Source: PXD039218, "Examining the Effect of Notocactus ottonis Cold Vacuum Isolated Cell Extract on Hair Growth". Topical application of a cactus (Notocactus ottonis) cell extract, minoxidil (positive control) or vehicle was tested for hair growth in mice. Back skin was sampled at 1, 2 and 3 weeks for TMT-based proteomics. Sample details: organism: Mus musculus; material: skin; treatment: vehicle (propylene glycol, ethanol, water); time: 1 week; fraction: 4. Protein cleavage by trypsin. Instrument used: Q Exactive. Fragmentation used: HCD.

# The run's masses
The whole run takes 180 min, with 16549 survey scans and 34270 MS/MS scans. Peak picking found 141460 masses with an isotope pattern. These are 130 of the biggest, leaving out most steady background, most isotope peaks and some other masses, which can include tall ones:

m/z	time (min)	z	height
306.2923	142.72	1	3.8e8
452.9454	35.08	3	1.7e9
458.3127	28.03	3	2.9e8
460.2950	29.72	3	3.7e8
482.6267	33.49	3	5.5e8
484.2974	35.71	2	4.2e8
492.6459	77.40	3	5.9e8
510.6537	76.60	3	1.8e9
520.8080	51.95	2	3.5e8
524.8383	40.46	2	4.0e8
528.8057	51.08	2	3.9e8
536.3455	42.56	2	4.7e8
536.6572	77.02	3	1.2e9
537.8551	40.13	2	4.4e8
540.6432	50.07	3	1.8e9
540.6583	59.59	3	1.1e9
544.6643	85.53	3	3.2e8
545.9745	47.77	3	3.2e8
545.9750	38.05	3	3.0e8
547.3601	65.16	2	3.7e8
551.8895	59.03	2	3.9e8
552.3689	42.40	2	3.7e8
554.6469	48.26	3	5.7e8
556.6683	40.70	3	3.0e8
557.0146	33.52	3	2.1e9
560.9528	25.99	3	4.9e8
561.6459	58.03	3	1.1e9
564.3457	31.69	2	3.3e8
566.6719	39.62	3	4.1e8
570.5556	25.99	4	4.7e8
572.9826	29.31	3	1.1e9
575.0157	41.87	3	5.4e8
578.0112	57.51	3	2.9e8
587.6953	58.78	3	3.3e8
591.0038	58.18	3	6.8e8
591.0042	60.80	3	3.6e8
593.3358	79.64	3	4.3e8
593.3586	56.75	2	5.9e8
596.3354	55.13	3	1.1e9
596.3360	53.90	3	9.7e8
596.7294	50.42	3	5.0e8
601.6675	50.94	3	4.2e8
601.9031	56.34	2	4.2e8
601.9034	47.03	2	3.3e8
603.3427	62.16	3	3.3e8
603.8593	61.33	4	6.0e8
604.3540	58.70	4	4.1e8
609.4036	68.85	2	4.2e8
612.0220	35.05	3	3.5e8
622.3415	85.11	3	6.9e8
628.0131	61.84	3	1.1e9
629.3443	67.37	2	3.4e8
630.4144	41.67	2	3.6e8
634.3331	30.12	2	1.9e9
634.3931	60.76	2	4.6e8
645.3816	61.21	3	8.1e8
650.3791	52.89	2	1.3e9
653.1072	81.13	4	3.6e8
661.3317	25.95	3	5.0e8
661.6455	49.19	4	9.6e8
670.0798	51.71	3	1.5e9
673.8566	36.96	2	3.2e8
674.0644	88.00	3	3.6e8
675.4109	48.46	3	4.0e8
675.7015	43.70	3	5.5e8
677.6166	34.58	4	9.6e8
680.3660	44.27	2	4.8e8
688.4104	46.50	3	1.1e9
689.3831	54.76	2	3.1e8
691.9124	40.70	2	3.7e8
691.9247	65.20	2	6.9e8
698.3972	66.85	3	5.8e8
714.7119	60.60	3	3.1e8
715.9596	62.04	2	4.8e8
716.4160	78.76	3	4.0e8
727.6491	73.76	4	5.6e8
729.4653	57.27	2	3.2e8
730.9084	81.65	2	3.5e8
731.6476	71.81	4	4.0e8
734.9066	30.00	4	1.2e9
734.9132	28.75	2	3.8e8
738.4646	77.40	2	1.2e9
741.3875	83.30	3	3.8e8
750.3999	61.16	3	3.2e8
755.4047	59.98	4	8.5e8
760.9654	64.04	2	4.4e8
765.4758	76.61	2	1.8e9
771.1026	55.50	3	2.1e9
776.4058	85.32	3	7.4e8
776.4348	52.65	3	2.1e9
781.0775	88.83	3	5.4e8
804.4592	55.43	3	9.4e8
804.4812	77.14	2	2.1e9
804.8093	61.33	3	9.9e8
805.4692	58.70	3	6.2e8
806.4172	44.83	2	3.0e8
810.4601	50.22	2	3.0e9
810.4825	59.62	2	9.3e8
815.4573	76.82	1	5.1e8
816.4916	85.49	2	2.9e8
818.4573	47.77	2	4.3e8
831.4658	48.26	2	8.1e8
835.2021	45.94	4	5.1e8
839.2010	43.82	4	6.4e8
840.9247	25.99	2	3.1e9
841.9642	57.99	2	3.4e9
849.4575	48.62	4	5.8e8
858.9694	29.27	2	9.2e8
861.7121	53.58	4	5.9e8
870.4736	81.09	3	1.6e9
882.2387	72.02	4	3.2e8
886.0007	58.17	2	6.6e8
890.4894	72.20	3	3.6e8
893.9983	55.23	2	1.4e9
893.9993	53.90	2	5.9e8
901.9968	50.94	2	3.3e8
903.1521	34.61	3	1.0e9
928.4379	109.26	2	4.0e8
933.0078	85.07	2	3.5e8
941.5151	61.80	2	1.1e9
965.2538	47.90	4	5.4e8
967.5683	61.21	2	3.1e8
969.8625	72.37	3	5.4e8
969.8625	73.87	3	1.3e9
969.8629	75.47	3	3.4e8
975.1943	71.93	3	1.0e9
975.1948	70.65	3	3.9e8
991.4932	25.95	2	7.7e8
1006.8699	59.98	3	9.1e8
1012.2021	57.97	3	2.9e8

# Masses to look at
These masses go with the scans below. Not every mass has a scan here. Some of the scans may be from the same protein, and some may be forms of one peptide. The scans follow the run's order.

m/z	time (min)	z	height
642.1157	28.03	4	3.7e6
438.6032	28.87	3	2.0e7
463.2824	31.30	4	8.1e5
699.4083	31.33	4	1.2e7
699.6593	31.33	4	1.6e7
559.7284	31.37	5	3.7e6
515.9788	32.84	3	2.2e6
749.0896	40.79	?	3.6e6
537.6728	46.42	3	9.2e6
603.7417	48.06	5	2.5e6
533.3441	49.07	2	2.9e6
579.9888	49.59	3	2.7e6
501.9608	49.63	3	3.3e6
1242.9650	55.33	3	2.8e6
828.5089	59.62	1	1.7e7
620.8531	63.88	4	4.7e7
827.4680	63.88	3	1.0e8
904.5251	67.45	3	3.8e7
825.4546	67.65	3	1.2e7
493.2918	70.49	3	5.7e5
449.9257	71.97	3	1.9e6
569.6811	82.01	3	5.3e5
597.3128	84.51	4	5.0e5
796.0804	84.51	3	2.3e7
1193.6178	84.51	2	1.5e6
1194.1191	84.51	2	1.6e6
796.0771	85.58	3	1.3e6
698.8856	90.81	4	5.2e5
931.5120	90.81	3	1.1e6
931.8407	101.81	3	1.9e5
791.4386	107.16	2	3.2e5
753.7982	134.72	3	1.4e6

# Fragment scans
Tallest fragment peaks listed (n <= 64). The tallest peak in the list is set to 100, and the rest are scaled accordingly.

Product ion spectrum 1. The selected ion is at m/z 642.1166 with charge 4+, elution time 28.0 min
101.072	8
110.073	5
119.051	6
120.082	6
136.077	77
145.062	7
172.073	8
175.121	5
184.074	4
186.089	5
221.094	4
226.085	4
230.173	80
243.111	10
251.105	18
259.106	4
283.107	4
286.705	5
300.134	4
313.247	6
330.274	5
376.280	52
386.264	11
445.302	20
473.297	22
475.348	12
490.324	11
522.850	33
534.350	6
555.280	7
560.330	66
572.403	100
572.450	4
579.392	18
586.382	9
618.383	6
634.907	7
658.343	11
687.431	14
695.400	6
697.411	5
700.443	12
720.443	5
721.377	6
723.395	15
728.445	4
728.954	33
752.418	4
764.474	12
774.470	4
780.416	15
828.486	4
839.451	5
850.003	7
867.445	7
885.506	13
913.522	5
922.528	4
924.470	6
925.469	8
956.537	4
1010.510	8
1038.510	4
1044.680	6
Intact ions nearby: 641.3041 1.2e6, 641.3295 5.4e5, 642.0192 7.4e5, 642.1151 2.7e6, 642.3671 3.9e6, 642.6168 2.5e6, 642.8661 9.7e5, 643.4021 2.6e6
Possible peptides:
1) SK[TMT6plex]DYGSGNAGNQIK[TMT6plex]DPVK[TMT6plex] [very high]
Source protein: Keratin, type I cytoskeletal 25 (Krt25, Q8VCW2, Mus musculus) (or a close relative)
Fragment assignments:
| m/z | ion |
|---|---|
| 101.072 | immonium Q |
| 136.077 | immonium Y |
| 145.062 | int GS |
| 172.073 | int GN |
| 186.089 | int NA |
| 221.094 | int YG |
| 230.173 | cleaved tag |
| 243.111 | int NQ |
| 259.106 | int SGN |
| 286.705 | y3++ |
| 300.134 | int GNQ |
| 376.280 | y1 |
| 445.302 | b2 |
| 473.297 | int K[TMT6plex]D |
| 475.348 | y2 |
| 522.850 | y5++ |
| 555.280 | b9++ |
| 560.330 | b3 |
| 572.403 | y3 |
| 579.392 | y6++ |
| 586.382 | int IK[TMT6plex]D |
| 634.907 | y7-NH3++ |
| 687.431 | y4 |
| 695.400 | a4 |
| 700.443 | y8++ |
| 720.443 | y9-NH3++ |
| 723.395 | b4 |
| 728.954 | y9++ |
| 752.418 | a5 |
| 764.474 | y10++ |
| 780.416 | b5 |
| 839.451 | a6 |
| 850.003 | y12++ |
| 867.445 | b6 |
| 913.522 | y14-NH3++ |
| 924.470 | b7 |
| 1038.510 | b8 |

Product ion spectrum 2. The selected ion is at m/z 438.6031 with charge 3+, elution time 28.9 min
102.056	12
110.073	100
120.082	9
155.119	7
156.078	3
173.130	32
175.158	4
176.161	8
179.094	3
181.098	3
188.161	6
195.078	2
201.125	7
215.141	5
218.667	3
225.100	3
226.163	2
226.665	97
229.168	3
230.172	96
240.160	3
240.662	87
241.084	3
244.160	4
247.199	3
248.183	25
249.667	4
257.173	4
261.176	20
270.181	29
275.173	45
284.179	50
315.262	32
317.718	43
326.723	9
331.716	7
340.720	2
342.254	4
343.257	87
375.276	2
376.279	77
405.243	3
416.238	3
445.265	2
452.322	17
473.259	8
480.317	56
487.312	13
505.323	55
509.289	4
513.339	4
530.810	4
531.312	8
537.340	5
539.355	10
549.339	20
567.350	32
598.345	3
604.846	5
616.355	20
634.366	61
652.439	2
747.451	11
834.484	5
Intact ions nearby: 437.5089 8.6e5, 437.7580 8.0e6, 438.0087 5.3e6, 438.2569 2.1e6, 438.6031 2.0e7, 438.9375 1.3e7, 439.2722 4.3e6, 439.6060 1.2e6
Possible peptides:
1) [TMT6plex]-LHSLEEK[TMT6plex] [low]
2) [TMT6plex]-IHSIEEK[TMT6plex] [very low]
Source protein: Keratin, type I cytoskeletal 25 (Krt25, Q8VCW2, Mus musculus) (or a close relative)
Fragment assignments for the first candidate:
| m/z | ion |
|---|---|
| 102.056 | immonium E |
| 110.073 | immonium H |
| 173.130 | int SL-CO |
| 201.125 | int SL |
| 225.100 | int HS |
| 230.172 | cleaved tag |
| 240.662 | b2++ |
| 244.160 | y2-H2O++ |
| 275.173 | b3-H2O++ |
| 284.179 | b3++ |
| 315.262 | a1 |
| 331.716 | b4-H2O++ |
| 340.720 | b4++ |
| 343.257 | b1 |
| 376.279 | y1 |
| 405.243 | b5++ |
| 452.322 | a2 |
| 480.317 | b2 |
| 487.312 | y2-H2O |
| 505.323 | y2 |
| 539.355 | a3 |
| 549.339 | b3-H2O |
| 567.350 | b3 |
| 616.355 | y3-H2O |
| 634.366 | y3 |
| 747.451 | y4 |
| 834.484 | y5 |

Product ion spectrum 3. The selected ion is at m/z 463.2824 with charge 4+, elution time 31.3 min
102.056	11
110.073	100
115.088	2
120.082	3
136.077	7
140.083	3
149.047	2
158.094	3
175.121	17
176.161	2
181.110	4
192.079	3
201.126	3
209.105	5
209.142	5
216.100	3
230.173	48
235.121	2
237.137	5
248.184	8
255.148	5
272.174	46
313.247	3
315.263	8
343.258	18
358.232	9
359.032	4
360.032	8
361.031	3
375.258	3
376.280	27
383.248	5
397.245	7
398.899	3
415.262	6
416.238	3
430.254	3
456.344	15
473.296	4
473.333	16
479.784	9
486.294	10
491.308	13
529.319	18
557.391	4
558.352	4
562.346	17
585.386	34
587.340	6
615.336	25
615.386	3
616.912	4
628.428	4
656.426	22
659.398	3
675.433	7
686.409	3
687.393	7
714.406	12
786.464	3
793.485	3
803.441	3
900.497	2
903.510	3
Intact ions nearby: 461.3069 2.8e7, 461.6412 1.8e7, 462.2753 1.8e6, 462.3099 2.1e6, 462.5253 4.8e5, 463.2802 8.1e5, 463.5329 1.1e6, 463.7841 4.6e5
Possible peptides:
1) [TMT6plex]-ILEAHVEAK[TMT6plex]EPR [very high]
Source protein: Tripartite motif-containing protein 72 (Trim72, Q1XH17, Mus musculus)
Fragment assignments:
| m/z | ion |
|---|---|
| 102.056 | immonium E |
| 110.073 | immonium H |
| 158.094 | y1-NH3 |
| 175.121 | y1 |
| 181.110 | int AH-CO |
| 209.105 | int AH |
| 209.142 | int HV-CO |
| 230.173 | cleaved tag |
| 237.137 | int HV |
| 255.148 | y2-NH3 |
| 272.174 | y2 |
| 315.263 | a1 |
| 343.258 | b1 |
| 397.245 | b5++ |
| 398.899 | y8+++ |
| 415.262 | y5++ |
| 456.344 | b2 |
| 479.784 | y6++ |
| 529.319 | y7++ |
| 557.391 | a3 |
| 558.352 | int EAK[TMT6plex] |
| 585.386 | b3 |
| 628.428 | a4 |
| 656.426 | b4 |
| 687.393 | int EAK[TMT6plex]E |
| 793.485 | b5 |

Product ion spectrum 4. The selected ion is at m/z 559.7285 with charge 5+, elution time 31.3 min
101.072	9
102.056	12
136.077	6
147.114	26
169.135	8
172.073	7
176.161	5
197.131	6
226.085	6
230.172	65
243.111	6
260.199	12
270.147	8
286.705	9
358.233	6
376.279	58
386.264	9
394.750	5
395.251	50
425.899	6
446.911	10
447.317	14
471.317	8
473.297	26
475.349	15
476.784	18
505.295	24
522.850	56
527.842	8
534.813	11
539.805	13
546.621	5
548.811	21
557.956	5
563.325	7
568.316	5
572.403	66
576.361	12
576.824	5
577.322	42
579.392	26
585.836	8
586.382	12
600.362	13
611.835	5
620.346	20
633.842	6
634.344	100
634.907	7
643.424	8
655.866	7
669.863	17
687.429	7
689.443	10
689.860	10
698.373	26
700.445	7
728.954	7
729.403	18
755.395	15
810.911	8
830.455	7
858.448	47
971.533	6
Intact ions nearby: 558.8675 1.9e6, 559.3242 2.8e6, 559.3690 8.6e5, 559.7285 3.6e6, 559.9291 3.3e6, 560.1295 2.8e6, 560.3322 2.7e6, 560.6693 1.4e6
Against scan 1, the neutral mass is about 229.17 Da heavier. Shared peaks include that scan's y2, y3, y3++, y4, y5++, y6++, y8++ and y9++. Moved by the same mass, divided by the ion's charge: scan 1's b9++ to 669.863.
Possible peptides:
1) [TMT6plex]-SK[TMT6plex]DYGSGNAGNQIK[TMT6plex]DPVK[TMT6plex] [very high]
Source protein: Keratin, type I cytoskeletal 25 (Krt25, Q8VCW2, Mus musculus) (or a close relative)
Fragment assignments:
| m/z | ion |
|---|---|
| 101.072 | immonium Q |
| 136.077 | immonium Y |
| 169.135 | int PV-CO |
| 172.073 | int GN |
| 197.131 | int PV |
| 230.172 | cleaved tag |
| 243.111 | int NQ |
| 286.705 | y3++ |
| 376.279 | y1 |
| 395.251 | b3++ |
| 473.297 | int K[TMT6plex]D |
| 475.349 | y2 |
| 476.784 | b4++ |
| 505.295 | b5++ |
| 522.850 | y5++ |
| 539.805 | b6-H2O++ |
| 548.811 | b6++ |
| 568.316 | b7-H2O++ |
| 572.403 | y3 |
| 577.322 | b7++ |
| 579.392 | y6++ |
| 586.382 | int IK[TMT6plex]D |
| 634.344 | b8++ |
| 634.907 | y7-NH3++ |
| 643.424 | y7++ |
| 669.863 | b9++ |
| 687.429 | y4 |
| 689.860 | b10-NH3++ |
| 698.373 | b10++ |
| 700.445 | y8++ |
| 728.954 | y9++ |
| 755.395 | b11++ |
| 810.911 | b12-NH3++ |

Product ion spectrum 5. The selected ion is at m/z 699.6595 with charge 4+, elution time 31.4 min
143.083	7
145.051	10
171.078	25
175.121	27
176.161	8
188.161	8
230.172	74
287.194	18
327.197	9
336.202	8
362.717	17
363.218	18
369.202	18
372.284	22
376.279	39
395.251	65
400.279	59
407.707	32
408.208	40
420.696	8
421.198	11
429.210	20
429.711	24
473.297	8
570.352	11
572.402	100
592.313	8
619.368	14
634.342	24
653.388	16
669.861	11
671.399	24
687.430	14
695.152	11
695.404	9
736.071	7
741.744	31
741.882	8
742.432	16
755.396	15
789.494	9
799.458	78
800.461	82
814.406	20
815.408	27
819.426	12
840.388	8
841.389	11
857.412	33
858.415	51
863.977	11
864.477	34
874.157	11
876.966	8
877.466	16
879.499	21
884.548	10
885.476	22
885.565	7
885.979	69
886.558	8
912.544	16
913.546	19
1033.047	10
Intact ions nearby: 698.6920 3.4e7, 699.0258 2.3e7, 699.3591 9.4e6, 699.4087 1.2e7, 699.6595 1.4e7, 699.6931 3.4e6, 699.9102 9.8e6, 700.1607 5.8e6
Possible peptides:
1) [TMT6plex]-SK[TMT6plex]DYGSGNAGNQIK[TMT6plex]DPVK[TMT6plex] via the M+1 peak [high]
Source protein: Keratin, type I cytoskeletal 25 (Krt25, Q8VCW2, Mus musculus) (or a close relative)
Fragment assignments:
| m/z | ion |
|---|---|
| 230.172 | cleaved tag |
| 376.279 | y1 |
| 395.251 | b3++ |
| 570.352 | int K[TMT6plex]DP |
| 572.402 | y3 |
| 634.342 | b8++ |
| 669.861 | b9++ |
| 687.430 | y4 |
| 695.152 | precursor-NH3++++ |
| 695.404 | precursor-NH3++++ M+1 |
| 741.744 | b15+++ |
| 755.396 | b11++ |
| 789.494 | b3 |
| 819.426 | b12++ |

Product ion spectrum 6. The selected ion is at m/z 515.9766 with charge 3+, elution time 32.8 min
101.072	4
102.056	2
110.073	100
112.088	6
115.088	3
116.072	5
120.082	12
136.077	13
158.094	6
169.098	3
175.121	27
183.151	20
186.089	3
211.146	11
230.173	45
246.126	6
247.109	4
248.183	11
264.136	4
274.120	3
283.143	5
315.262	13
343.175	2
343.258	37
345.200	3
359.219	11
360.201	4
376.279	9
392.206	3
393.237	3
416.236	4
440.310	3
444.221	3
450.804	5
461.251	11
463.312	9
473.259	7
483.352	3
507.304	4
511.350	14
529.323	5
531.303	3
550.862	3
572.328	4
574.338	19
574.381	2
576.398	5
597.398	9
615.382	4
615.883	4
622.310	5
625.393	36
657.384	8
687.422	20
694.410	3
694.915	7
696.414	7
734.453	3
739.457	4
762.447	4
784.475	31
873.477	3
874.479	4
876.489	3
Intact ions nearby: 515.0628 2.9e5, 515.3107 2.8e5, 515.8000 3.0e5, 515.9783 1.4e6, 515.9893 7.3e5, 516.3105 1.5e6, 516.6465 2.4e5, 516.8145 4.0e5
Possible peptides:
1) [TMT6plex]-LPANHPLLTGQR [very high]
Source protein: V-type proton ATPase catalytic subunit A (Atp6v1a, P50516, Mus musculus)
Fragment assignments:
| m/z | ion |
|---|---|
| 101.072 | immonium Q |
| 110.073 | immonium H |
| 112.088 | immonium R-NH3 |
| 158.094 | y1-NH3 |
| 169.098 | int PA |
| 175.121 | y1 |
| 183.151 | int PL-CO |
| 186.089 | int AN |
| 211.146 | int PL |
| 230.173 | cleaved tag |
| 283.143 | int PAN |
| 315.262 | a1 |
| 343.175 | y3-NH3 |
| 343.258 | b1 |
| 360.201 | y3 |
| 440.310 | b2 |
| 444.221 | y4-NH3 |
| 461.251 | y4 |
| 483.352 | a3 |
| 511.350 | b3 |
| 574.338 | y5 |
| 597.398 | a4 |
| 625.393 | b4 |
| 687.422 | y6 |
| 734.453 | a5 |
| 762.447 | b5 |
| 784.475 | y7 |

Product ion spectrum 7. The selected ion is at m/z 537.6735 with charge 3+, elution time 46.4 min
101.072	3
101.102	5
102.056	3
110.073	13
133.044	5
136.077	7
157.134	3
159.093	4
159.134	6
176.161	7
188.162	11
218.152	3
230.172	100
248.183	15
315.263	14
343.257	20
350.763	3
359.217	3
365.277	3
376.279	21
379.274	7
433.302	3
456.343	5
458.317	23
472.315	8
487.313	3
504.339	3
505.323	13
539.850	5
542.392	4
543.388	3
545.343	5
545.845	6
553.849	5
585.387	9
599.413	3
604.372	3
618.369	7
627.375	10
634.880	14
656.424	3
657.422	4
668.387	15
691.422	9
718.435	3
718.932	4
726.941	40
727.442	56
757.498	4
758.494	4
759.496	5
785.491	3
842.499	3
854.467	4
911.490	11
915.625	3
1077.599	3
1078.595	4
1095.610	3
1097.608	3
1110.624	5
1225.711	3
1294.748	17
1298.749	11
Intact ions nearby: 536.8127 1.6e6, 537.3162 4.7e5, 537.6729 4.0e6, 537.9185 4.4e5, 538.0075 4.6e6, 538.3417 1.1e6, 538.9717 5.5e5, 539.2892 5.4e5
Possible peptides:
1) [TMT6plex]-IK[TMT6plex]GWYEK[TMT6plex] [very high]
Source protein: Keratin, type I cytoskeletal 25 (Krt25, Q8VCW2, Mus musculus) (or a close relative)
Fragment assignments:
| m/z | ion |
|---|---|
| 102.056 | immonium E |
| 136.077 | immonium Y |
| 159.093 | immonium W |
| 230.172 | cleaved tag |
| 315.263 | a1 |
| 343.257 | b1 |
| 350.763 | b2++ |
| 376.279 | y1 |
| 379.274 | b3++ |
| 472.315 | b4++ |
| 487.313 | y2-H2O |
| 505.323 | y2 |
| 553.849 | b5++ |
| 618.369 | b6++ |
| 634.880 | y6++ |
| 668.387 | y3 |
| 854.467 | y4 |
| 911.490 | y5 |

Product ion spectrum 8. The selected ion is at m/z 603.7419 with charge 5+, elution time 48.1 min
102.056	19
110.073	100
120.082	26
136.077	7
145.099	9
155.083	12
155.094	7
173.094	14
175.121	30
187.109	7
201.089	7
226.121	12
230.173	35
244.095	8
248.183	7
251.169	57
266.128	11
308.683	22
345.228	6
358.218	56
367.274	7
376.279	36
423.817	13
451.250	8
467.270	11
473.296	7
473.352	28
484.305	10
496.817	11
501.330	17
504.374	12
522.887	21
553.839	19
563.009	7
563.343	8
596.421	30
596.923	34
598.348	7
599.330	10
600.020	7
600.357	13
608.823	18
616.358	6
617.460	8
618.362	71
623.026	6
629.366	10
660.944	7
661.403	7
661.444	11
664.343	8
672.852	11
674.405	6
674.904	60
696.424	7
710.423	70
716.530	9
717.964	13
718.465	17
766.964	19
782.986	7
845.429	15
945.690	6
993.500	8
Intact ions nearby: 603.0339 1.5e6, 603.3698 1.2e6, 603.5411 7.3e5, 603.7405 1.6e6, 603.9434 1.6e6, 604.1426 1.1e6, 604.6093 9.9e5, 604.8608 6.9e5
Possible peptides:
1) [TMT6plex]-LK[TMT6plex]YENELALHQSVEADVN[Deamidated]GLRR via the M+1 peak [moderate]
Source protein: Keratin, type I cytoskeletal 25 (Krt25, Q8VCW2, Mus musculus) (or a close relative), if the peptide is right
Fragment assignments:
| m/z | ion |
|---|---|
| 102.056 | immonium E |
| 110.073 | immonium H |
| 136.077 | immonium Y |
| 173.094 | int EA-CO |
| 175.121 | y1 |
| 187.109 | int SV |
| 201.089 | int EA |
| 230.173 | cleaved tag |
| 244.095 | int EN |
| 251.169 | y4++ |
| 266.128 | int HQ |
| 308.683 | y5++ |
| 358.218 | y6++ |
| 451.250 | y8++ |
| 484.305 | y4-NH3 |
| 496.817 | b4++ |
| 501.330 | y4 |
| 553.839 | b5++ |
| 599.330 | y5-NH3 |
| 600.020 | b11+++ |
| 600.357 | b11+++ M+1 |
| 608.823 | y11++ |
| 616.358 | y5 |
| 618.362 | b6++ |
| 664.343 | y12-NH3++ |
| 672.852 | y12++ |
| 674.904 | b7++ |
| 710.423 | b8++ |
| 766.964 | b9++ |

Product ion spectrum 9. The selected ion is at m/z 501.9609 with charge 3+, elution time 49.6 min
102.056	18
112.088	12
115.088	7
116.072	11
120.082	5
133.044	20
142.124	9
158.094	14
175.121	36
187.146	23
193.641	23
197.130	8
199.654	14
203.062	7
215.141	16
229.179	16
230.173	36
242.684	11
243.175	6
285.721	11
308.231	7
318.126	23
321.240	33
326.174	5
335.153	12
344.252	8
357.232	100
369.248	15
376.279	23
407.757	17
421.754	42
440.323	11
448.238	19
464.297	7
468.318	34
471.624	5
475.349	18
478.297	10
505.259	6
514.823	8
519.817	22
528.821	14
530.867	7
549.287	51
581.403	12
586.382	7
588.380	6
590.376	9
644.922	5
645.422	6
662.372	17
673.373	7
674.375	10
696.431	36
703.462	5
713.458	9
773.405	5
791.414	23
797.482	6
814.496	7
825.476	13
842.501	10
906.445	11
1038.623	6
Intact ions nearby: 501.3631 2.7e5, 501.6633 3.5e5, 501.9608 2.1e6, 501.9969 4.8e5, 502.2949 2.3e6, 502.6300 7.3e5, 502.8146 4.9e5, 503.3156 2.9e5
Possible peptides:
1) [TMT6plex]-RVLDEITLC[Carbamidomethyl]R [low]
2) [TMT6plex]-RVLDELTLC[Carbamidomethyl]R [very low]
Source protein: Keratin, type I cytoskeletal 25 (Krt25, Q8VCW2, Mus musculus) (or a close relative)
Fragment assignments for the first candidate:
| m/z | ion |
|---|---|
| 102.056 | immonium E |
| 112.088 | immonium R-NH3 |
| 133.044 | immonium C(cam) |
| 158.094 | y1-NH3 |
| 175.121 | y1 |
| 187.146 | int IT-CO |
| 193.641 | b1++ |
| 197.130 | int IT-H2O |
| 215.141 | int IT |
| 230.173 | cleaved tag |
| 243.175 | b2++ |
| 318.126 | y2-NH3 |
| 335.153 | y2 |
| 357.232 | b4++ |
| 421.754 | b5++ |
| 448.238 | y3 |
| 468.318 | b2-NH3 |
| 478.297 | b6++ |
| 519.817 | b7-H2O++ |
| 528.821 | b7++ |
| 549.287 | y4 |
| 581.403 | b3-NH3 |
| 662.372 | y5 |
| 696.431 | b4-NH3 |
| 713.458 | b4 |
| 773.405 | y6-H2O |
| 791.414 | y6 |
| 825.476 | b5-NH3 |
| 842.501 | b5 |
| 906.445 | y7 |
| 1038.623 | b7-H2O |

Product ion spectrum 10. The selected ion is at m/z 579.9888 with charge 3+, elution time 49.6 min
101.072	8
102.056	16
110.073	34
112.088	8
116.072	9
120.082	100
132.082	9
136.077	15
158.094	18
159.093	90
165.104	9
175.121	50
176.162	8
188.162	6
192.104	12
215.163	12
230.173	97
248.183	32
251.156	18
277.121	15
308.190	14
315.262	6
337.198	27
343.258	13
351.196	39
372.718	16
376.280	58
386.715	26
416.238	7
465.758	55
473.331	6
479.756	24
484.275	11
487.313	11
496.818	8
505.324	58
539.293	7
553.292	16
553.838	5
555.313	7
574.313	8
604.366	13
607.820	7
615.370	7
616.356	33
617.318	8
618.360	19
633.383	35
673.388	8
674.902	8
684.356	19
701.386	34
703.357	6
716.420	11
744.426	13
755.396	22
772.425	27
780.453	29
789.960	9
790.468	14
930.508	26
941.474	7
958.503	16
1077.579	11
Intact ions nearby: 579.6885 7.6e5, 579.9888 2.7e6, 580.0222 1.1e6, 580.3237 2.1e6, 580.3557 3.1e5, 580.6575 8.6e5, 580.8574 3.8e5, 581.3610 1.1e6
Possible peptides:
1) [TMT6plex]-RDAEAWFQEK[TMT6plex] [very high]
Source protein: Keratin, type I cytoskeletal 25 (Krt25, Q8VCW2, Mus musculus) (or a close relative)
Fragment assignments:
| m/z | ion |
|---|---|
| 101.072 | immonium Q |
| 102.056 | immonium E |
| 112.088 | immonium R-NH3 |
| 120.082 | immonium F |
| 159.093 | immonium W |
| 230.173 | cleaved tag |
| 251.156 | b2++ |
| 308.190 | y3-H2O++ |
| 351.196 | b4++ |
| 376.280 | y1 |
| 386.715 | b5++ |
| 479.756 | b6++ |
| 484.275 | b2-NH3 |
| 487.313 | y2-H2O |
| 505.324 | y2 |
| 553.292 | b7++ |
| 555.313 | b3-NH3 |
| 574.313 | precursor-NH3+++ |
| 615.370 | y3-H2O |
| 616.356 | y3-NH3 |
| 617.318 | b8++ |
| 633.383 | y3 |
| 673.388 | a4 |
| 684.356 | b4-NH3 |
| 701.386 | b4 |
| 744.426 | a5 |
| 755.396 | b5-NH3 |
| 772.425 | b5 |
| 780.453 | y4 |
| 930.508 | a6 |
| 941.474 | b6-NH3 |
| 958.503 | b6 |

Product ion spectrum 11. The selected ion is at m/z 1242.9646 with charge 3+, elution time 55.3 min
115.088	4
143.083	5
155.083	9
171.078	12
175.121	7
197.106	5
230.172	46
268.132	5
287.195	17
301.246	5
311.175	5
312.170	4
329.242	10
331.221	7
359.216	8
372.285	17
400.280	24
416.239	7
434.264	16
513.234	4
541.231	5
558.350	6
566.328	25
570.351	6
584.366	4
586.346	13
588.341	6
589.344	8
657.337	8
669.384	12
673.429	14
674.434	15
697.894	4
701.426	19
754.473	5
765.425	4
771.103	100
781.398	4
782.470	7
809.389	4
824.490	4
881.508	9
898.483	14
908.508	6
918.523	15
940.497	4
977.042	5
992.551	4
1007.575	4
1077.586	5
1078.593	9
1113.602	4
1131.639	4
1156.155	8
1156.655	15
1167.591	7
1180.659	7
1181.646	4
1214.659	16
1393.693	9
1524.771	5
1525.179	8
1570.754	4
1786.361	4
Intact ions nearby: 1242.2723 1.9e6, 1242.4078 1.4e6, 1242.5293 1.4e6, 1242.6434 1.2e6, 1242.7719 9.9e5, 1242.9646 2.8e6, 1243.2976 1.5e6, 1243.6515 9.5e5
Possible peptides:
1) [TMT6plex]-VAGEPAADGTVAC[Carbamidomethyl]PC[Carbamidomethyl]C[Carbamidomethyl]QAPTRPQALSTNLQLSR via the M+1 peak [low]
Source protein: Tripartite motif-containing protein 72 (Trim72, Q1XH17, Mus musculus), if the peptide is right
Fragment assignments:
| m/z | ion |
|---|---|
| 175.121 | y1 |
| 230.172 | cleaved tag |
| 301.246 | a1 |
| 329.242 | b1 |
| 372.285 | a2 |
| 400.280 | b2 |
| 416.239 | y7++ |
| 558.350 | a4 |
| 586.346 | b4 |
| 940.497 | b8 |
| 1393.693 | y25++ |

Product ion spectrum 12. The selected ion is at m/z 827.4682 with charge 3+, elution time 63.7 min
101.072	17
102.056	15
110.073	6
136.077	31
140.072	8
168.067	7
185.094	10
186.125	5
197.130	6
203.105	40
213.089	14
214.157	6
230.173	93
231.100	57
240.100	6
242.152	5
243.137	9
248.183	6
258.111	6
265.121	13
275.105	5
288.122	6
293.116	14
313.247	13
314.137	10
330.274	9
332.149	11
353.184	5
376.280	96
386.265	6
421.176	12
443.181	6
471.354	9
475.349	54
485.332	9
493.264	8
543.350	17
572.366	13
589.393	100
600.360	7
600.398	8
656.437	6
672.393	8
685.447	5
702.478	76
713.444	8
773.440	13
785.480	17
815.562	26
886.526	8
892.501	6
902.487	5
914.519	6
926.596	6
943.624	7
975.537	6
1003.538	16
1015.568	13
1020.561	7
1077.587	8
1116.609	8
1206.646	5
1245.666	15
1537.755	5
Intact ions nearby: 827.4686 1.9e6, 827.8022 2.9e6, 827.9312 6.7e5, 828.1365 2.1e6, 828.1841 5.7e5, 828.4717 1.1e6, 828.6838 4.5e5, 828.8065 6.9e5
Possible peptides:
1) TETEGQK[TMT6plex]LEYEQLLNVK[TMT6plex] [very high]
Source protein: Keratin, type I cytoskeletal 25 (Krt25, Q8VCW2, Mus musculus) (or a close relative)
Fragment assignments:
| m/z | ion |
|---|---|
| 101.072 | immonium Q |
| 102.056 | immonium E |
| 136.077 | immonium Y |
| 203.105 | a2 |
| 213.089 | b2-H2O |
| 214.157 | int QL-CO |
| 230.173 | cleaved tag |
| 231.100 | b2 |
| 240.100 | int EQ-H2O |
| 242.152 | int QL |
| 243.137 | int LE |
| 258.111 | int EQ |
| 265.121 | int EY-CO |
| 275.105 | int EY-H2O |
| 288.122 | int TEG |
| 293.116 | int EY |
| 314.137 | b3-H2O |
| 332.149 | b3 |
| 376.280 | y1 |
| 421.176 | int YEQ |
| 443.181 | b4-H2O |
| 471.354 | int K[TMT6plex]L |
| 475.349 | y2 |
| 493.264 | b7-H2O++ |
| 543.350 | int GQK[TMT6plex] |
| 572.366 | y3-NH3 |
| 589.393 | y3 |
| 600.398 | int K[TMT6plex]LE |
| 656.437 | int GQK[TMT6plex]L |
| 672.393 | int EGQK[TMT6plex] |
| 685.447 | y4-NH3 |
| 702.478 | y4 |
| 815.562 | y5 |
| 926.596 | y6-NH3 |
| 943.624 | y6 |
| 975.537 | a7 |
| 1003.538 | b7 |
| 1245.666 | b9 |

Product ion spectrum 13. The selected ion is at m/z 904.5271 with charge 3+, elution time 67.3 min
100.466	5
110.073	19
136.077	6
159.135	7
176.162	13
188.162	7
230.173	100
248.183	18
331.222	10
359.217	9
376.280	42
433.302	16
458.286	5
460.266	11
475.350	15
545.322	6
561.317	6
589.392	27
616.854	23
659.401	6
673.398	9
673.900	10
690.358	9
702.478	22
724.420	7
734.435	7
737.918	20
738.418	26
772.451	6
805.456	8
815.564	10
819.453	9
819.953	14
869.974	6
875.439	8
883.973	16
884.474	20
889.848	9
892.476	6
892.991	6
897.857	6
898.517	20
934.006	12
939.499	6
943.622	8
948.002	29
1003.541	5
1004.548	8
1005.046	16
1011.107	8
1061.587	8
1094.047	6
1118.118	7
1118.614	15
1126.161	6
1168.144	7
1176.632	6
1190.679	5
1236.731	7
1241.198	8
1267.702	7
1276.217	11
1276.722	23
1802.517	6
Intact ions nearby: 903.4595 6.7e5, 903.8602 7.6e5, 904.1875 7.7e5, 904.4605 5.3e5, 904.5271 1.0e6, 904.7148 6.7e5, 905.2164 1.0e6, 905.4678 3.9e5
Possible peptides:
1) [TMT6plex]-TETEGQK[TMT6plex]LEYEQLLNVK[TMT6plex] via the M+2 peak [very high]
Source protein: Keratin, type I cytoskeletal 25 (Krt25, Q8VCW2, Mus musculus) (or a close relative)
Fragment assignments:
| m/z | ion |
|---|---|
| 136.077 | immonium Y |
| 230.173 | cleaved tag |
| 331.222 | b1 |
| 376.280 | y1 |
| 460.266 | b2 |
| 475.350 | y2 |
| 561.317 | b3 |
| 589.392 | y3 |
| 616.854 | b7++ |
| 673.398 | b8++ |
| 673.900 | b8++ M+1 |
| 690.358 | b4 |
| 702.478 | y4 |
| 737.918 | b9++ |
| 738.418 | b9++ M+1 |
| 815.564 | y5 |
| 819.453 | b10++ |
| 819.953 | b10++ M+1 |
| 875.439 | b6 |
| 883.973 | b11++ |
| 884.474 | b11++ M+1 |
| 897.857 | precursor-H2O+++ |
| 943.622 | y6 |
| 948.002 | b12++ |
| 1004.548 | b13++ |
| 1005.046 | b13++ M+1 |
| 1118.118 | b15++ |
| 1118.614 | b15++ M+1 |

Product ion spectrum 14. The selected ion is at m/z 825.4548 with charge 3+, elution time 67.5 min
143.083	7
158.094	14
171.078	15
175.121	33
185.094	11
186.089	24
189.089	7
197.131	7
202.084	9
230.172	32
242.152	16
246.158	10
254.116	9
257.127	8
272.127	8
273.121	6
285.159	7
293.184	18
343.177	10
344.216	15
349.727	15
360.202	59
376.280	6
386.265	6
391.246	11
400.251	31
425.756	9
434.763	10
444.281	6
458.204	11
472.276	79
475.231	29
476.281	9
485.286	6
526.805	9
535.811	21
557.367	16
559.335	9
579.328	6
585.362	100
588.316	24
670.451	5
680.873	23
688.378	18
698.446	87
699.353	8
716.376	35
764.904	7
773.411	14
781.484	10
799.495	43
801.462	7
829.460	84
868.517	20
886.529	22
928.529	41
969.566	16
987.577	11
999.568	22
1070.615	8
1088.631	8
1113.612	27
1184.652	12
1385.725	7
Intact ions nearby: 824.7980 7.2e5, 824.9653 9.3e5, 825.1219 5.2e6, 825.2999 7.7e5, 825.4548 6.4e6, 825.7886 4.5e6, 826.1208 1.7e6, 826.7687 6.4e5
Possible peptides:
1) [TMT6plex]-NQIITSTTSNANAVLQIDNAR via the M+1 peak [very high]
Source protein: Keratin, type I cytoskeletal 25 (Krt25, Q8VCW2, Mus musculus) (or a close relative)
Fragment assignments:
| m/z | ion |
|---|---|
| 158.094 | y1-NH3 |
| 171.078 | int TS-H2O |
| 175.121 | y1 |
| 186.089 | int NA |
| 189.089 | int TS |
| 202.084 | int SN |
| 230.172 | cleaved tag |
| 242.152 | int QI |
| 246.158 | y2 |
| 257.127 | int ANA |
| 273.121 | int SNA |
| 285.159 | int NAV |
| 343.177 | y3-NH3 |
| 344.216 | b1 |
| 360.202 | y3 |
| 444.281 | a2 |
| 458.204 | y4-NH3 |
| 472.276 | b2 |
| 475.231 | y4 |
| 557.367 | a3 |
| 585.362 | b3 |
| 588.316 | y5 |
| 670.451 | a4 |
| 698.446 | b4 |
| 699.353 | y6-NH3 |
| 716.376 | y6 |
| 781.484 | b5-H2O |
| 799.495 | b5 |
| 829.460 | y7 |
| 868.517 | b6-H2O |
| 886.529 | b6 |
| 928.529 | y8 |
| 969.566 | b7-H2O |
| 987.577 | b7 |
| 999.568 | y9 |
| 1070.615 | b8-H2O |
| 1088.631 | b8 |
| 1113.612 | y10 |
| 1184.652 | y11 |
| 1385.725 | y13 |

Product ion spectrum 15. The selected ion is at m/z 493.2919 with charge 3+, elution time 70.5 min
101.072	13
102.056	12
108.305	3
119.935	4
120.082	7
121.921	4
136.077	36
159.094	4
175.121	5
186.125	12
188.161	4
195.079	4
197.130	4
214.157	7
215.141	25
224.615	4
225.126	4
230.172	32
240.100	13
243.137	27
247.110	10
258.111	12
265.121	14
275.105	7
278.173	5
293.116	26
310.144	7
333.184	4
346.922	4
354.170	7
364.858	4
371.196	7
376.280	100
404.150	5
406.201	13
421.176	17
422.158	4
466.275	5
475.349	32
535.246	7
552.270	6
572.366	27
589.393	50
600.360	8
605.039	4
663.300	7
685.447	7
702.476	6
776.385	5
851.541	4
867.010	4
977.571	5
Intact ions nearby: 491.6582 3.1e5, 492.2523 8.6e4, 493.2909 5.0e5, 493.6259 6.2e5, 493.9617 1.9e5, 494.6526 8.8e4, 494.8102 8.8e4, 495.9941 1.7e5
Compared with scan 12, the neutral mass is about 1002.53 Da lighter. The peaks in common include scan 12's y1, y2, y3 and y4. Moved by the same mass: scan 12's b9 to 243.137 (b2 here).
Possible peptides:
1) LEYEQLLNVK[TMT6plex] [very high]
Source protein: Keratin, type I cytoskeletal 25 (Krt25, Q8VCW2, Mus musculus) (or a close relative)
Fragment assignments:
| m/z | ion |
|---|---|
| 101.072 | immonium Q |
| 102.056 | immonium E |
| 136.077 | immonium Y |
| 215.141 | a2 |
| 225.126 | b2-H2O |
| 230.172 | cleaved tag |
| 240.100 | int EQ-H2O |
| 243.137 | b2 |
| 258.111 | int EQ |
| 265.121 | int EY-CO |
| 275.105 | int EY-H2O |
| 293.116 | int EY |
| 371.196 | int EQL |
| 376.280 | y1 |
| 404.150 | int EYE-H2O |
| 406.201 | b3 |
| 421.176 | int YEQ |
| 422.158 | int EYE |
| 475.349 | y2 |
| 535.246 | b4 |
| 572.366 | y3-NH3 |
| 589.393 | y3 |
| 663.300 | b5 |
| 685.447 | y4-NH3 |
| 702.476 | y4 |
| 776.385 | b6 |

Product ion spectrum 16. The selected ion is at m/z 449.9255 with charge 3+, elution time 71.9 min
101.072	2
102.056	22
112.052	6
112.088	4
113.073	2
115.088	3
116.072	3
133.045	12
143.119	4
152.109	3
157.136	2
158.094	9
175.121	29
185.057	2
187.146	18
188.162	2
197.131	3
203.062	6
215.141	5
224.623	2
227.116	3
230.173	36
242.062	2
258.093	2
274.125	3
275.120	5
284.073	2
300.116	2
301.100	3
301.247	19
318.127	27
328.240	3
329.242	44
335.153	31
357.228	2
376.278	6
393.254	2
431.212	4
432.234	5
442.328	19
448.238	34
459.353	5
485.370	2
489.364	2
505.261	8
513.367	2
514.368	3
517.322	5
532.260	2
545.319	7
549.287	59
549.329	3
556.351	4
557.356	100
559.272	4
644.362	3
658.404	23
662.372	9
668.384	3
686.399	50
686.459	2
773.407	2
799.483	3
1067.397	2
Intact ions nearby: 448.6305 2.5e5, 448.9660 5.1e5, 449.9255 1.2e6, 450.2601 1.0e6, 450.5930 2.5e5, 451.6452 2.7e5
Possible peptides:
1) [TMT6plex]-VLDEITLC[Carbamidomethyl]R [low]
2) [TMT6plex]-VLDELTLC[Carbamidomethyl]R [very low]
Source protein: Keratin, type I cytoskeletal 25 (Krt25, Q8VCW2, Mus musculus) (or a close relative)
Fragment assignments for the first candidate:
| m/z | ion |
|---|---|
| 102.056 | immonium E |
| 112.088 | immonium R-NH3 |
| 133.045 | immonium C(cam) |
| 158.094 | y1-NH3 |
| 175.121 | y1 |
| 187.146 | int IT-CO |
| 197.131 | int IT-H2O |
| 215.141 | int IT |
| 224.623 | y3++ |
| 230.173 | cleaved tag |
| 274.125 | int LC[Carbamidomethyl] |
| 301.247 | a1 |
| 318.127 | y2-NH3 |
| 329.242 | b1 |
| 335.153 | y2 |
| 431.212 | y3-NH3 |
| 442.328 | b2 |
| 448.238 | y3 |
| 532.260 | y4-NH3 |
| 549.287 | y4 |
| 557.356 | b3 |
| 644.362 | y5-H2O |
| 658.404 | a4 |
| 662.372 | y5 |
| 668.384 | b4-H2O |
| 686.399 | b4 |
| 773.407 | y6-H2O |
| 799.483 | b5 |

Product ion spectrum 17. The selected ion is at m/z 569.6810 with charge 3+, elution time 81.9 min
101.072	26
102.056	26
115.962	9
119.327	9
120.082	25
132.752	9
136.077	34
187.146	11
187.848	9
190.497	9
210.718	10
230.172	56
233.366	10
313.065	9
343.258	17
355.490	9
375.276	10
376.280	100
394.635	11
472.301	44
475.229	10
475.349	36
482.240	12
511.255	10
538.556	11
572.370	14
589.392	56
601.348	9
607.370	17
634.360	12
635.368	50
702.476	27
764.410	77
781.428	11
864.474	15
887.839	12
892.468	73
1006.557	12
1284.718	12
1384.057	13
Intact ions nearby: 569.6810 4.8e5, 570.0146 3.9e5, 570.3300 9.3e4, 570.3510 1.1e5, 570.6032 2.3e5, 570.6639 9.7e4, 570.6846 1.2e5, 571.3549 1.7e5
Against scan 15, this peptide measures about 229.17 Da heavier. Recurring here: that scan's y1, y2, y3 and y4. Moved by the same mass: scan 15's b2 to 472.301, b3 to 635.368, b4 to 764.410, b5 to 892.468.
Possible peptides:
1) [TMT6plex]-LEYEQLLNVK[TMT6plex] [very high]
Source protein: Keratin, type I cytoskeletal 25 (Krt25, Q8VCW2, Mus musculus) (or a close relative)
Fragment assignments:
| m/z | ion |
|---|---|
| 101.072 | immonium Q |
| 102.056 | immonium E |
| 136.077 | immonium Y |
| 230.172 | cleaved tag |
| 343.258 | b1 |
| 376.280 | y1 |
| 472.301 | b2 |
| 475.349 | y2 |
| 572.370 | y3-NH3 |
| 589.392 | y3 |
| 607.370 | a3 |
| 635.368 | b3 |
| 702.476 | y4 |
| 764.410 | b4 |
| 864.474 | a5 |
| 892.468 | b5 |

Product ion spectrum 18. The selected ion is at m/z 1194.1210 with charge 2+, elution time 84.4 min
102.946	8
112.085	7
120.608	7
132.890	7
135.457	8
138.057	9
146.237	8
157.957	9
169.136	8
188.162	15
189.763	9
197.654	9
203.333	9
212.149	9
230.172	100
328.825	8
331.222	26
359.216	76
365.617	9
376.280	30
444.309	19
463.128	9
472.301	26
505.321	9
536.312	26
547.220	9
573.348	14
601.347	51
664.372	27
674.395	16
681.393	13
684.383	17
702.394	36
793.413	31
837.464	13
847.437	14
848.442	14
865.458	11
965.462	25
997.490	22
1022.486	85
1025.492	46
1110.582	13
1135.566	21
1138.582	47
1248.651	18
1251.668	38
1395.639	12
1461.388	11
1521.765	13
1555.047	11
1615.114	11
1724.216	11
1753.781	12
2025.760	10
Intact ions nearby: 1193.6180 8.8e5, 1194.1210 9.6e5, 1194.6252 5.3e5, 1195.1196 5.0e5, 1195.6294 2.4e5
Possible peptides:
1) [TMT6plex]-EIETYC[Carbamidomethyl]LLIGGDEGAC[Carbamidomethyl]K[TMT6plex] via the M+1 peak [very high]
Source protein: Keratin, type I cytoskeletal 25 (Krt25, Q8VCW2, Mus musculus) (or a close relative)
Fragment assignments:
| m/z | ion |
|---|---|
| 230.172 | cleaved tag |
| 331.222 | a1 |
| 359.216 | b1 |
| 376.280 | y1 |
| 444.309 | a2 |
| 472.301 | b2 |
| 536.312 | y2 |
| 573.348 | a3 |
| 601.347 | b3 |
| 664.372 | y4 |
| 674.395 | a4 |
| 684.383 | b4-H2O |
| 702.394 | b4 |
| 793.413 | y5 |
| 837.464 | a5 |
| 865.458 | b5 |
| 965.462 | y7 |
| 997.490 | a6 |
| 1022.486 | y8 |
| 1025.492 | b6 |
| 1110.582 | a7 |
| 1135.566 | y9 |
| 1138.582 | b7 |
| 1248.651 | y10 |
| 1251.668 | b8 |
| 1521.765 | y12 |

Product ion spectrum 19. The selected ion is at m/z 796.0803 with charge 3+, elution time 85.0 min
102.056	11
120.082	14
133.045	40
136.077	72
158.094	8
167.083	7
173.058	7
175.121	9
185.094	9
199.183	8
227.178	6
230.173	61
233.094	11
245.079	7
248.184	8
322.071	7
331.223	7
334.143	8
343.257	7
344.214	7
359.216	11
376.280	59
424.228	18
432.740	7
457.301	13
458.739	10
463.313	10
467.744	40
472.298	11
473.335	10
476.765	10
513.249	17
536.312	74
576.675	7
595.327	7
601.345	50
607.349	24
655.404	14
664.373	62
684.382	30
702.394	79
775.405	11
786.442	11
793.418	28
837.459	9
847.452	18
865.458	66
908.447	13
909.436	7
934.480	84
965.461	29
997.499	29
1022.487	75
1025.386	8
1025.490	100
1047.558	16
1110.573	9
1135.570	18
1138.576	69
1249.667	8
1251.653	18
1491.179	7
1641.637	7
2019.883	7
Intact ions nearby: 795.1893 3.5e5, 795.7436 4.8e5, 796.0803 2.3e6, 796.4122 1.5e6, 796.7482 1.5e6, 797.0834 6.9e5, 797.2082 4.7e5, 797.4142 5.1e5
Possible peptides:
1) [TMT6plex]-EIETYC[Carbamidomethyl]LLIGGDEGAC[Carbamidomethyl]K[TMT6plex] [very high]
Source protein: Keratin, type I cytoskeletal 25 (Krt25, Q8VCW2, Mus musculus) (or a close relative)
Fragment assignments:
| m/z | ion |
|---|---|
| 102.056 | immonium E |
| 133.045 | immonium C(cam) |
| 136.077 | immonium Y |
| 173.058 | int GD |
| 199.183 | int LL-CO |
| 227.178 | int LL |
| 230.173 | cleaved tag |
| 245.079 | int DE |
| 331.223 | a1 |
| 359.216 | b1 |
| 376.280 | y1 |
| 472.298 | b2 |
| 536.312 | y2 |
| 601.345 | b3 |
| 607.349 | y3 |
| 664.373 | y4 |
| 684.382 | b4-H2O |
| 702.394 | b4 |
| 775.405 | y5-H2O |
| 793.418 | y5 |
| 837.459 | a5 |
| 847.452 | b5-H2O |
| 865.458 | b5 |
| 908.447 | y6 |
| 965.461 | y7 |
| 997.499 | a6 |
| 1022.487 | y8 |
| 1025.490 | b6 |
| 1135.570 | y9 |
| 1138.576 | b7 |
| 1251.653 | b8 |

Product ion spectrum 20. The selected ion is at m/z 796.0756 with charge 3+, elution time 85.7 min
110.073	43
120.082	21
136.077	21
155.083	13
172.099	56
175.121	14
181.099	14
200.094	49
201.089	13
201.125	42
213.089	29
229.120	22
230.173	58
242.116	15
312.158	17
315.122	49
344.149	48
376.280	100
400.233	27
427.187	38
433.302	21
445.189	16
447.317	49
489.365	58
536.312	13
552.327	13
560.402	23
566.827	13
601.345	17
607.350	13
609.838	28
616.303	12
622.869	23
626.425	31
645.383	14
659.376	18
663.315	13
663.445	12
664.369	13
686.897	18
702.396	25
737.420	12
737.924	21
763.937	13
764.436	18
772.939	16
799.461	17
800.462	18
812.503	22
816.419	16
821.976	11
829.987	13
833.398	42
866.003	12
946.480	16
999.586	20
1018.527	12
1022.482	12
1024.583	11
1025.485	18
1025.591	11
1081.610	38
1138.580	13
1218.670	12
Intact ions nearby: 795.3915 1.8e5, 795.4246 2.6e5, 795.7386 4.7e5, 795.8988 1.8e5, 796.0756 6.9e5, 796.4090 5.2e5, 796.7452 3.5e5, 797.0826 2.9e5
The same precursor as scan 19. Shared peaks include that scan's b4, b6, b7, y1, y2, y3, y4 and y8.
Possible peptides:
1) [TMT6plex]-EIETYC[Carbamidomethyl]LLIGGDEGAC[Carbamidomethyl]K[TMT6plex] [high]
Source protein: Keratin, type I cytoskeletal 25 (Krt25, Q8VCW2, Mus musculus) (or a close relative)
Fragment assignments:
| m/z | ion |
|---|---|
| 136.077 | immonium Y |
| 230.173 | cleaved tag |
| 376.280 | y1 |
| 536.312 | y2 |
| 601.345 | b3 |
| 607.350 | y3 |
| 664.369 | y4 |
| 702.396 | b4 |
| 1022.482 | y8 |
| 1025.485 | b6 |
| 1138.580 | b7 |

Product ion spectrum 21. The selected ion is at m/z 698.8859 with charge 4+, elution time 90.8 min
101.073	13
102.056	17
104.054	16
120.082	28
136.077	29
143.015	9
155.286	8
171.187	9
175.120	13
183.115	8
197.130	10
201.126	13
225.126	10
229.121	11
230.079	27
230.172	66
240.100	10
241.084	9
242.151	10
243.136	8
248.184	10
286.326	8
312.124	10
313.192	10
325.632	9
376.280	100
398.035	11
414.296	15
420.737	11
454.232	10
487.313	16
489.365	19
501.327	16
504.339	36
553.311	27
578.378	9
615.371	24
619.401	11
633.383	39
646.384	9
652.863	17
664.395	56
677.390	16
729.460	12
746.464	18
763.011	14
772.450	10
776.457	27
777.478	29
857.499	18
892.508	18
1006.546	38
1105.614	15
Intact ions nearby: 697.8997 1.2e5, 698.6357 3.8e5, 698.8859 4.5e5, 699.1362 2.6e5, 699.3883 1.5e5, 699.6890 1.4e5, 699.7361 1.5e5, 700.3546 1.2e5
Possible peptides:
1) [TMT6plex]-LASYLDNVQALQEANADLEQK[TMT6plex] via the M+1 peak [very high]
Source protein: Keratin, type I cytoskeletal 25 (Krt25, Q8VCW2, Mus musculus) (or a close relative)
Fragment assignments:
| m/z | ion |
|---|---|
| 101.073 | immonium Q |
| 102.056 | immonium E |
| 136.077 | immonium Y |
| 201.126 | int LD-CO |
| 225.126 | int LE-H2O |
| 229.121 | int LD |
| 230.079 | int DN |
| 230.172 | cleaved tag |
| 242.151 | int LQ |
| 243.136 | int LE |
| 313.192 | int QAL |
| 376.280 | y1 |
| 414.296 | b2 |
| 487.313 | y2-NH3 |
| 501.327 | b3 |
| 504.339 | y2 |
| 615.371 | y3-H2O |
| 633.383 | y3 |
| 646.384 | b4-H2O |
| 664.395 | b4 |
| 746.464 | y4 |
| 777.478 | b5 |
| 892.508 | b6 |
| 1006.546 | b7 |
| 1105.614 | b8 |

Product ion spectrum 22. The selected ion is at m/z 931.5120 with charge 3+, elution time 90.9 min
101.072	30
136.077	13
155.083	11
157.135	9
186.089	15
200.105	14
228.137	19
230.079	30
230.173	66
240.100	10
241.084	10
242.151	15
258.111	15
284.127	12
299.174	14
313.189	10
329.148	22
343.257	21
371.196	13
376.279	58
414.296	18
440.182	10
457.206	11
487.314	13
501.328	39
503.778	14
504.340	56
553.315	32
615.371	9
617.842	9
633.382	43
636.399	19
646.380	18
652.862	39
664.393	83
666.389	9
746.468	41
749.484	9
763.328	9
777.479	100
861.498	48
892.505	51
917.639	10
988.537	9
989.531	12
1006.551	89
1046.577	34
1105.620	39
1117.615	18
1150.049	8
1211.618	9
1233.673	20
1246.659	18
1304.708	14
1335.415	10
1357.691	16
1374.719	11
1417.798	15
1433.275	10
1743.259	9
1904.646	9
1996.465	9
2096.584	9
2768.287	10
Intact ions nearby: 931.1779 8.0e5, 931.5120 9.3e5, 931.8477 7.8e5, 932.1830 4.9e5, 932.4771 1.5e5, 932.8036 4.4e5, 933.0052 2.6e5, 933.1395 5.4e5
Possible peptides:
1) [TMT6plex]-LASYLDNVQALQEANADLEQK[TMT6plex] via the M+1 peak [very high]
Source protein: Keratin, type I cytoskeletal 25 (Krt25, Q8VCW2, Mus musculus) (or a close relative)
Fragment assignments:
| m/z | ion |
|---|---|
| 101.072 | immonium Q |
| 136.077 | immonium Y |
| 186.089 | int AN |
| 200.105 | int QA |
| 228.137 | int VQ |
| 230.079 | int DN |
| 230.173 | cleaved tag |
| 240.100 | int QE-H2O |
| 242.151 | int LQ |
| 258.111 | int QE |
| 299.174 | int VQA |
| 313.189 | int QAL |
| 329.148 | int DNV |
| 343.257 | b1 |
| 371.196 | int LQE |
| 376.279 | y1 |
| 414.296 | b2 |
| 457.206 | int DNVQ |
| 487.314 | y2-NH3 |
| 501.328 | b3 |
| 504.340 | y2 |
| 615.371 | y3-H2O |
| 633.382 | y3 |
| 636.399 | a4 |
| 646.380 | b4-H2O |
| 664.393 | b4 |
| 746.468 | y4 |
| 749.484 | a5 |
| 777.479 | b5 |
| 861.498 | y5 |
| 892.505 | b6 |
| 988.537 | b7-H2O |
| 989.531 | b7-NH3 |
| 1006.551 | b7 |
| 1046.577 | y7 |
| 1105.620 | b8 |
| 1117.615 | y8 |
| 1233.673 | b9 |
| 1246.659 | y9 |
| 1304.708 | b10 |
| 1357.691 | y10-NH3 |
| 1374.719 | y10 |
| 1417.798 | b11 |

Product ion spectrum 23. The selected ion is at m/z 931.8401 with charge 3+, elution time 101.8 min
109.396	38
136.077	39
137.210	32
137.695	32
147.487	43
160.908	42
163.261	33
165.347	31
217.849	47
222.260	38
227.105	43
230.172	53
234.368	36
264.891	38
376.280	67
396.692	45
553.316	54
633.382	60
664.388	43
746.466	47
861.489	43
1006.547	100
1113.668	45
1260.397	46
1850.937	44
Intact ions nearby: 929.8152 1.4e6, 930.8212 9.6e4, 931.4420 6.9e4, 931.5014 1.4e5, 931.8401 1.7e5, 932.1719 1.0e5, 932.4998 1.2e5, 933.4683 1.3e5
Possible peptides:
1) [TMT6plex]-LASYLDNVQALQEAN[Deamidated]ADLEQK[TMT6plex] via the M+1 peak [very low]
2) [TMT6plex]-LASYLDNVQALQ[Deamidated]EANADLEQK[TMT6plex] via the M+1 peak [very low]
3) [TMT6plex]-LASYLDNVQ[Deamidated]ALQEANADLEQK[TMT6plex] via the M+1 peak [very low]
4) [TMT6plex]-LASYLDNVQALQEANADLEQK[TMT6plex] via the M+2 peak [very low]
Source protein: Keratin, type I cytoskeletal 25 (Krt25, Q8VCW2, Mus musculus) (or a close relative)
Fragment assignments for the first candidate:
| m/z | ion |
|---|---|
| 136.077 | immonium Y |
| 230.172 | cleaved tag |
| 376.280 | y1 |
| 633.382 | y3 |
| 664.388 | b4 |
| 746.466 | y4 |
| 861.489 | y5 |
| 1006.547 | b7 |

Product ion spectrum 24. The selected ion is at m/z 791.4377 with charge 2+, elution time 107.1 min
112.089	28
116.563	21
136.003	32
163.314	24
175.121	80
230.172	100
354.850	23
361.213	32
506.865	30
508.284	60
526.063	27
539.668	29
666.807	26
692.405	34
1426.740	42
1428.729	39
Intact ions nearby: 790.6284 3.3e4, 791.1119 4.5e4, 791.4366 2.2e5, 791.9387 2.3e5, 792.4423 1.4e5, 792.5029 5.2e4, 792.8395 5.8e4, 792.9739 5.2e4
Possible peptides:
1) [TMT6plex]-MFLAALESSLDR [moderate]
Source protein: Tripartite motif-containing protein 72 (Trim72, Q1XH17, Mus musculus), if the peptide is right
Fragment assignments:
| m/z | ion |
|---|---|
| 175.121 | y1 |
| 230.172 | cleaved tag |
| 361.213 | b1 |
| 508.284 | b2 |
| 692.405 | b4 |

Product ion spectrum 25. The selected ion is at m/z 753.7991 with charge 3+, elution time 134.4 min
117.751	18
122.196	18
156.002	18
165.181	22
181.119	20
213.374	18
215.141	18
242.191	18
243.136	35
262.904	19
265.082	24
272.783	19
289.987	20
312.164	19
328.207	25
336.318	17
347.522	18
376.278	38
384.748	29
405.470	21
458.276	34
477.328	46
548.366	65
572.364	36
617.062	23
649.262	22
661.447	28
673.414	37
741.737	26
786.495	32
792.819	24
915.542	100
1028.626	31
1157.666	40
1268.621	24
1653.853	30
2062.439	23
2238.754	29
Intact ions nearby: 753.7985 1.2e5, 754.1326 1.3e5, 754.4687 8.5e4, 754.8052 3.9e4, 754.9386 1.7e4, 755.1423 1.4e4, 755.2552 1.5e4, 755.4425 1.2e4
Possible peptides:
1) [TMT6plex]-TLQTLEIELQSLLATK[TMT6plex] [very high]
Source protein: Keratin, type I cytoskeletal 25 (Krt25, Q8VCW2, Mus musculus) (or a close relative)
Fragment assignments:
| m/z | ion |
|---|---|
| 215.141 | int TL |
| 243.136 | int LE |
| 376.278 | y1 |
| 477.328 | y2 |
| 548.366 | y3 |
| 572.364 | b3 |
| 661.447 | y4 |
| 673.414 | b4 |
| 786.495 | b5 |
| 915.542 | b6 |
| 1028.626 | b7 |
| 1157.666 | b8 |

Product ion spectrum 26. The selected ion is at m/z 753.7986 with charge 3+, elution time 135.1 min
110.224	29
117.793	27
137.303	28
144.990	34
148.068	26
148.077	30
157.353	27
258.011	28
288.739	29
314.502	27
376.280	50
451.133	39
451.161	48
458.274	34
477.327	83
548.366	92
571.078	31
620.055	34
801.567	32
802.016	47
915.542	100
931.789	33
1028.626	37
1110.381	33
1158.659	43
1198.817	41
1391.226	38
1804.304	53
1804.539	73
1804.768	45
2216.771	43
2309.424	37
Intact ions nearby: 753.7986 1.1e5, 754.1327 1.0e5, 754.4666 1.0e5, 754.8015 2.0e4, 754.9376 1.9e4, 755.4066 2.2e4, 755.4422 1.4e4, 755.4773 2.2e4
The same precursor as scan 25. Recurring here: scan 25's b6, b7, y1, y2 and y3.
Possible peptides:
1) [TMT6plex]-TLQTLEIELQSLLATK[TMT6plex] [high]
Source protein: Keratin, type I cytoskeletal 25 (Krt25, Q8VCW2, Mus musculus) (or a close relative)
Fragment assignments:
| m/z | ion |
|---|---|
| 376.280 | y1 |
| 477.327 | y2 |
| 548.366 | y3 |
| 915.542 | b6 |
| 1028.626 | b7 |

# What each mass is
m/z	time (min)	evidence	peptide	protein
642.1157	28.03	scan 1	SK[TMT6plex]DYGSGNAGNQIK[TMT6plex]DPVK[TMT6plex]	Krt25 (or a close relative)
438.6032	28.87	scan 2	[TMT6plex]-LHSLEEK[TMT6plex] (I or L uncertain)	Krt25 (or a close relative)
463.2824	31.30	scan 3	[TMT6plex]-ILEAHVEAK[TMT6plex]EPR	Trim72
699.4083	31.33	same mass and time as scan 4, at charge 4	[TMT6plex]-SK[TMT6plex]DYGSGNAGNQIK[TMT6plex]DPVK[TMT6plex]	Krt25 (or a close relative)
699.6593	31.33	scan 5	[TMT6plex]-SK[TMT6plex]DYGSGNAGNQIK[TMT6plex]DPVK[TMT6plex] via the M+1 peak	Krt25 (or a close relative)
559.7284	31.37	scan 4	[TMT6plex]-SK[TMT6plex]DYGSGNAGNQIK[TMT6plex]DPVK[TMT6plex]	Krt25 (or a close relative)
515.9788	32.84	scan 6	[TMT6plex]-LPANHPLLTGQR	Atp6v1a
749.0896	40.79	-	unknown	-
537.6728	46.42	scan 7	[TMT6plex]-IK[TMT6plex]GWYEK[TMT6plex]	Krt25 (or a close relative)
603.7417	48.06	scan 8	[TMT6plex]-LK[TMT6plex]YENELALHQSVEADVN[Deamidated]GLRR via the M+1 peak (uncertain)	Krt25 (or a close relative), if the peptide is right
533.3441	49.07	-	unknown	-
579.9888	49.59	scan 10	[TMT6plex]-RDAEAWFQEK[TMT6plex]	Krt25 (or a close relative)
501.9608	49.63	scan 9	[TMT6plex]-RVLDEITLC[Carbamidomethyl]R (I or L uncertain)	Krt25 (or a close relative)
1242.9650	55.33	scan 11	[TMT6plex]-VAGEPAADGTVAC[Carbamidomethyl]PC[Carbamidomethyl]C[Carbamidomethyl]QAPTRPQALSTNLQLSR via the M+1 peak (uncertain)	Trim72, if the peptide is right
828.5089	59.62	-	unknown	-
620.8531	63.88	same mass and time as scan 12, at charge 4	TETEGQK[TMT6plex]LEYEQLLNVK[TMT6plex]	Krt25 (or a close relative)
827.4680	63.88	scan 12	TETEGQK[TMT6plex]LEYEQLLNVK[TMT6plex]	Krt25 (or a close relative)
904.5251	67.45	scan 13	[TMT6plex]-TETEGQK[TMT6plex]LEYEQLLNVK[TMT6plex] via the M+2 peak	Krt25 (or a close relative)
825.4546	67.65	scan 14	[TMT6plex]-NQIITSTTSNANAVLQIDNAR via the M+1 peak	Krt25 (or a close relative)
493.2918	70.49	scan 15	LEYEQLLNVK[TMT6plex]	Krt25 (or a close relative)
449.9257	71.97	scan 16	[TMT6plex]-VLDEITLC[Carbamidomethyl]R (I or L uncertain)	Krt25 (or a close relative)
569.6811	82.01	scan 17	[TMT6plex]-LEYEQLLNVK[TMT6plex]	Krt25 (or a close relative)
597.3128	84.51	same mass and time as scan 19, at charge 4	[TMT6plex]-EIETYC[Carbamidomethyl]LLIGGDEGAC[Carbamidomethyl]K[TMT6plex]	Krt25 (or a close relative)
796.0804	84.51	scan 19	[TMT6plex]-EIETYC[Carbamidomethyl]LLIGGDEGAC[Carbamidomethyl]K[TMT6plex]	Krt25 (or a close relative)
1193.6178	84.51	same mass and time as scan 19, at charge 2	[TMT6plex]-EIETYC[Carbamidomethyl]LLIGGDEGAC[Carbamidomethyl]K[TMT6plex]	Krt25 (or a close relative)
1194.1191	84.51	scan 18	[TMT6plex]-EIETYC[Carbamidomethyl]LLIGGDEGAC[Carbamidomethyl]K[TMT6plex] via the M+1 peak	Krt25 (or a close relative)
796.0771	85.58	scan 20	[TMT6plex]-EIETYC[Carbamidomethyl]LLIGGDEGAC[Carbamidomethyl]K[TMT6plex]	Krt25 (or a close relative)
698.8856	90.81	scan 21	[TMT6plex]-LASYLDNVQALQEANADLEQK[TMT6plex] via the M+1 peak	Krt25 (or a close relative)
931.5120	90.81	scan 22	[TMT6plex]-LASYLDNVQALQEANADLEQK[TMT6plex] via the M+1 peak	Krt25 (or a close relative)
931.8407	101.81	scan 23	[TMT6plex]-LASYLDNVQALQEAN[Deamidated]ADLEQK[TMT6plex] via the M+1 peak (uncertain)	Krt25 (or a close relative)
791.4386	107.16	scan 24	[TMT6plex]-MFLAALESSLDR (uncertain)	Trim72, if the peptide is right
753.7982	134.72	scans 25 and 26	[TMT6plex]-TLQTLEIELQSLLATK[TMT6plex]	Krt25 (or a close relative)

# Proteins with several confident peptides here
- Scans 1, 2, 4, 5, 7, 9, 10, 12, 13, 14, 15, 16, 17, 18, 19, 20, 21, 22, 23, 25 and 26: 12 peptides of Keratin, type I cytoskeletal 25 (Krt25, Q8VCW2, Mus musculus). These scans cover residues 86-113, 138-158, 187-196, 264-273, 301-316, 353-369, 375-391, 397-414 and 436-442 of its 446 residues. 6 of the peptides could also come from a close relative. Scan 8 may belong here too.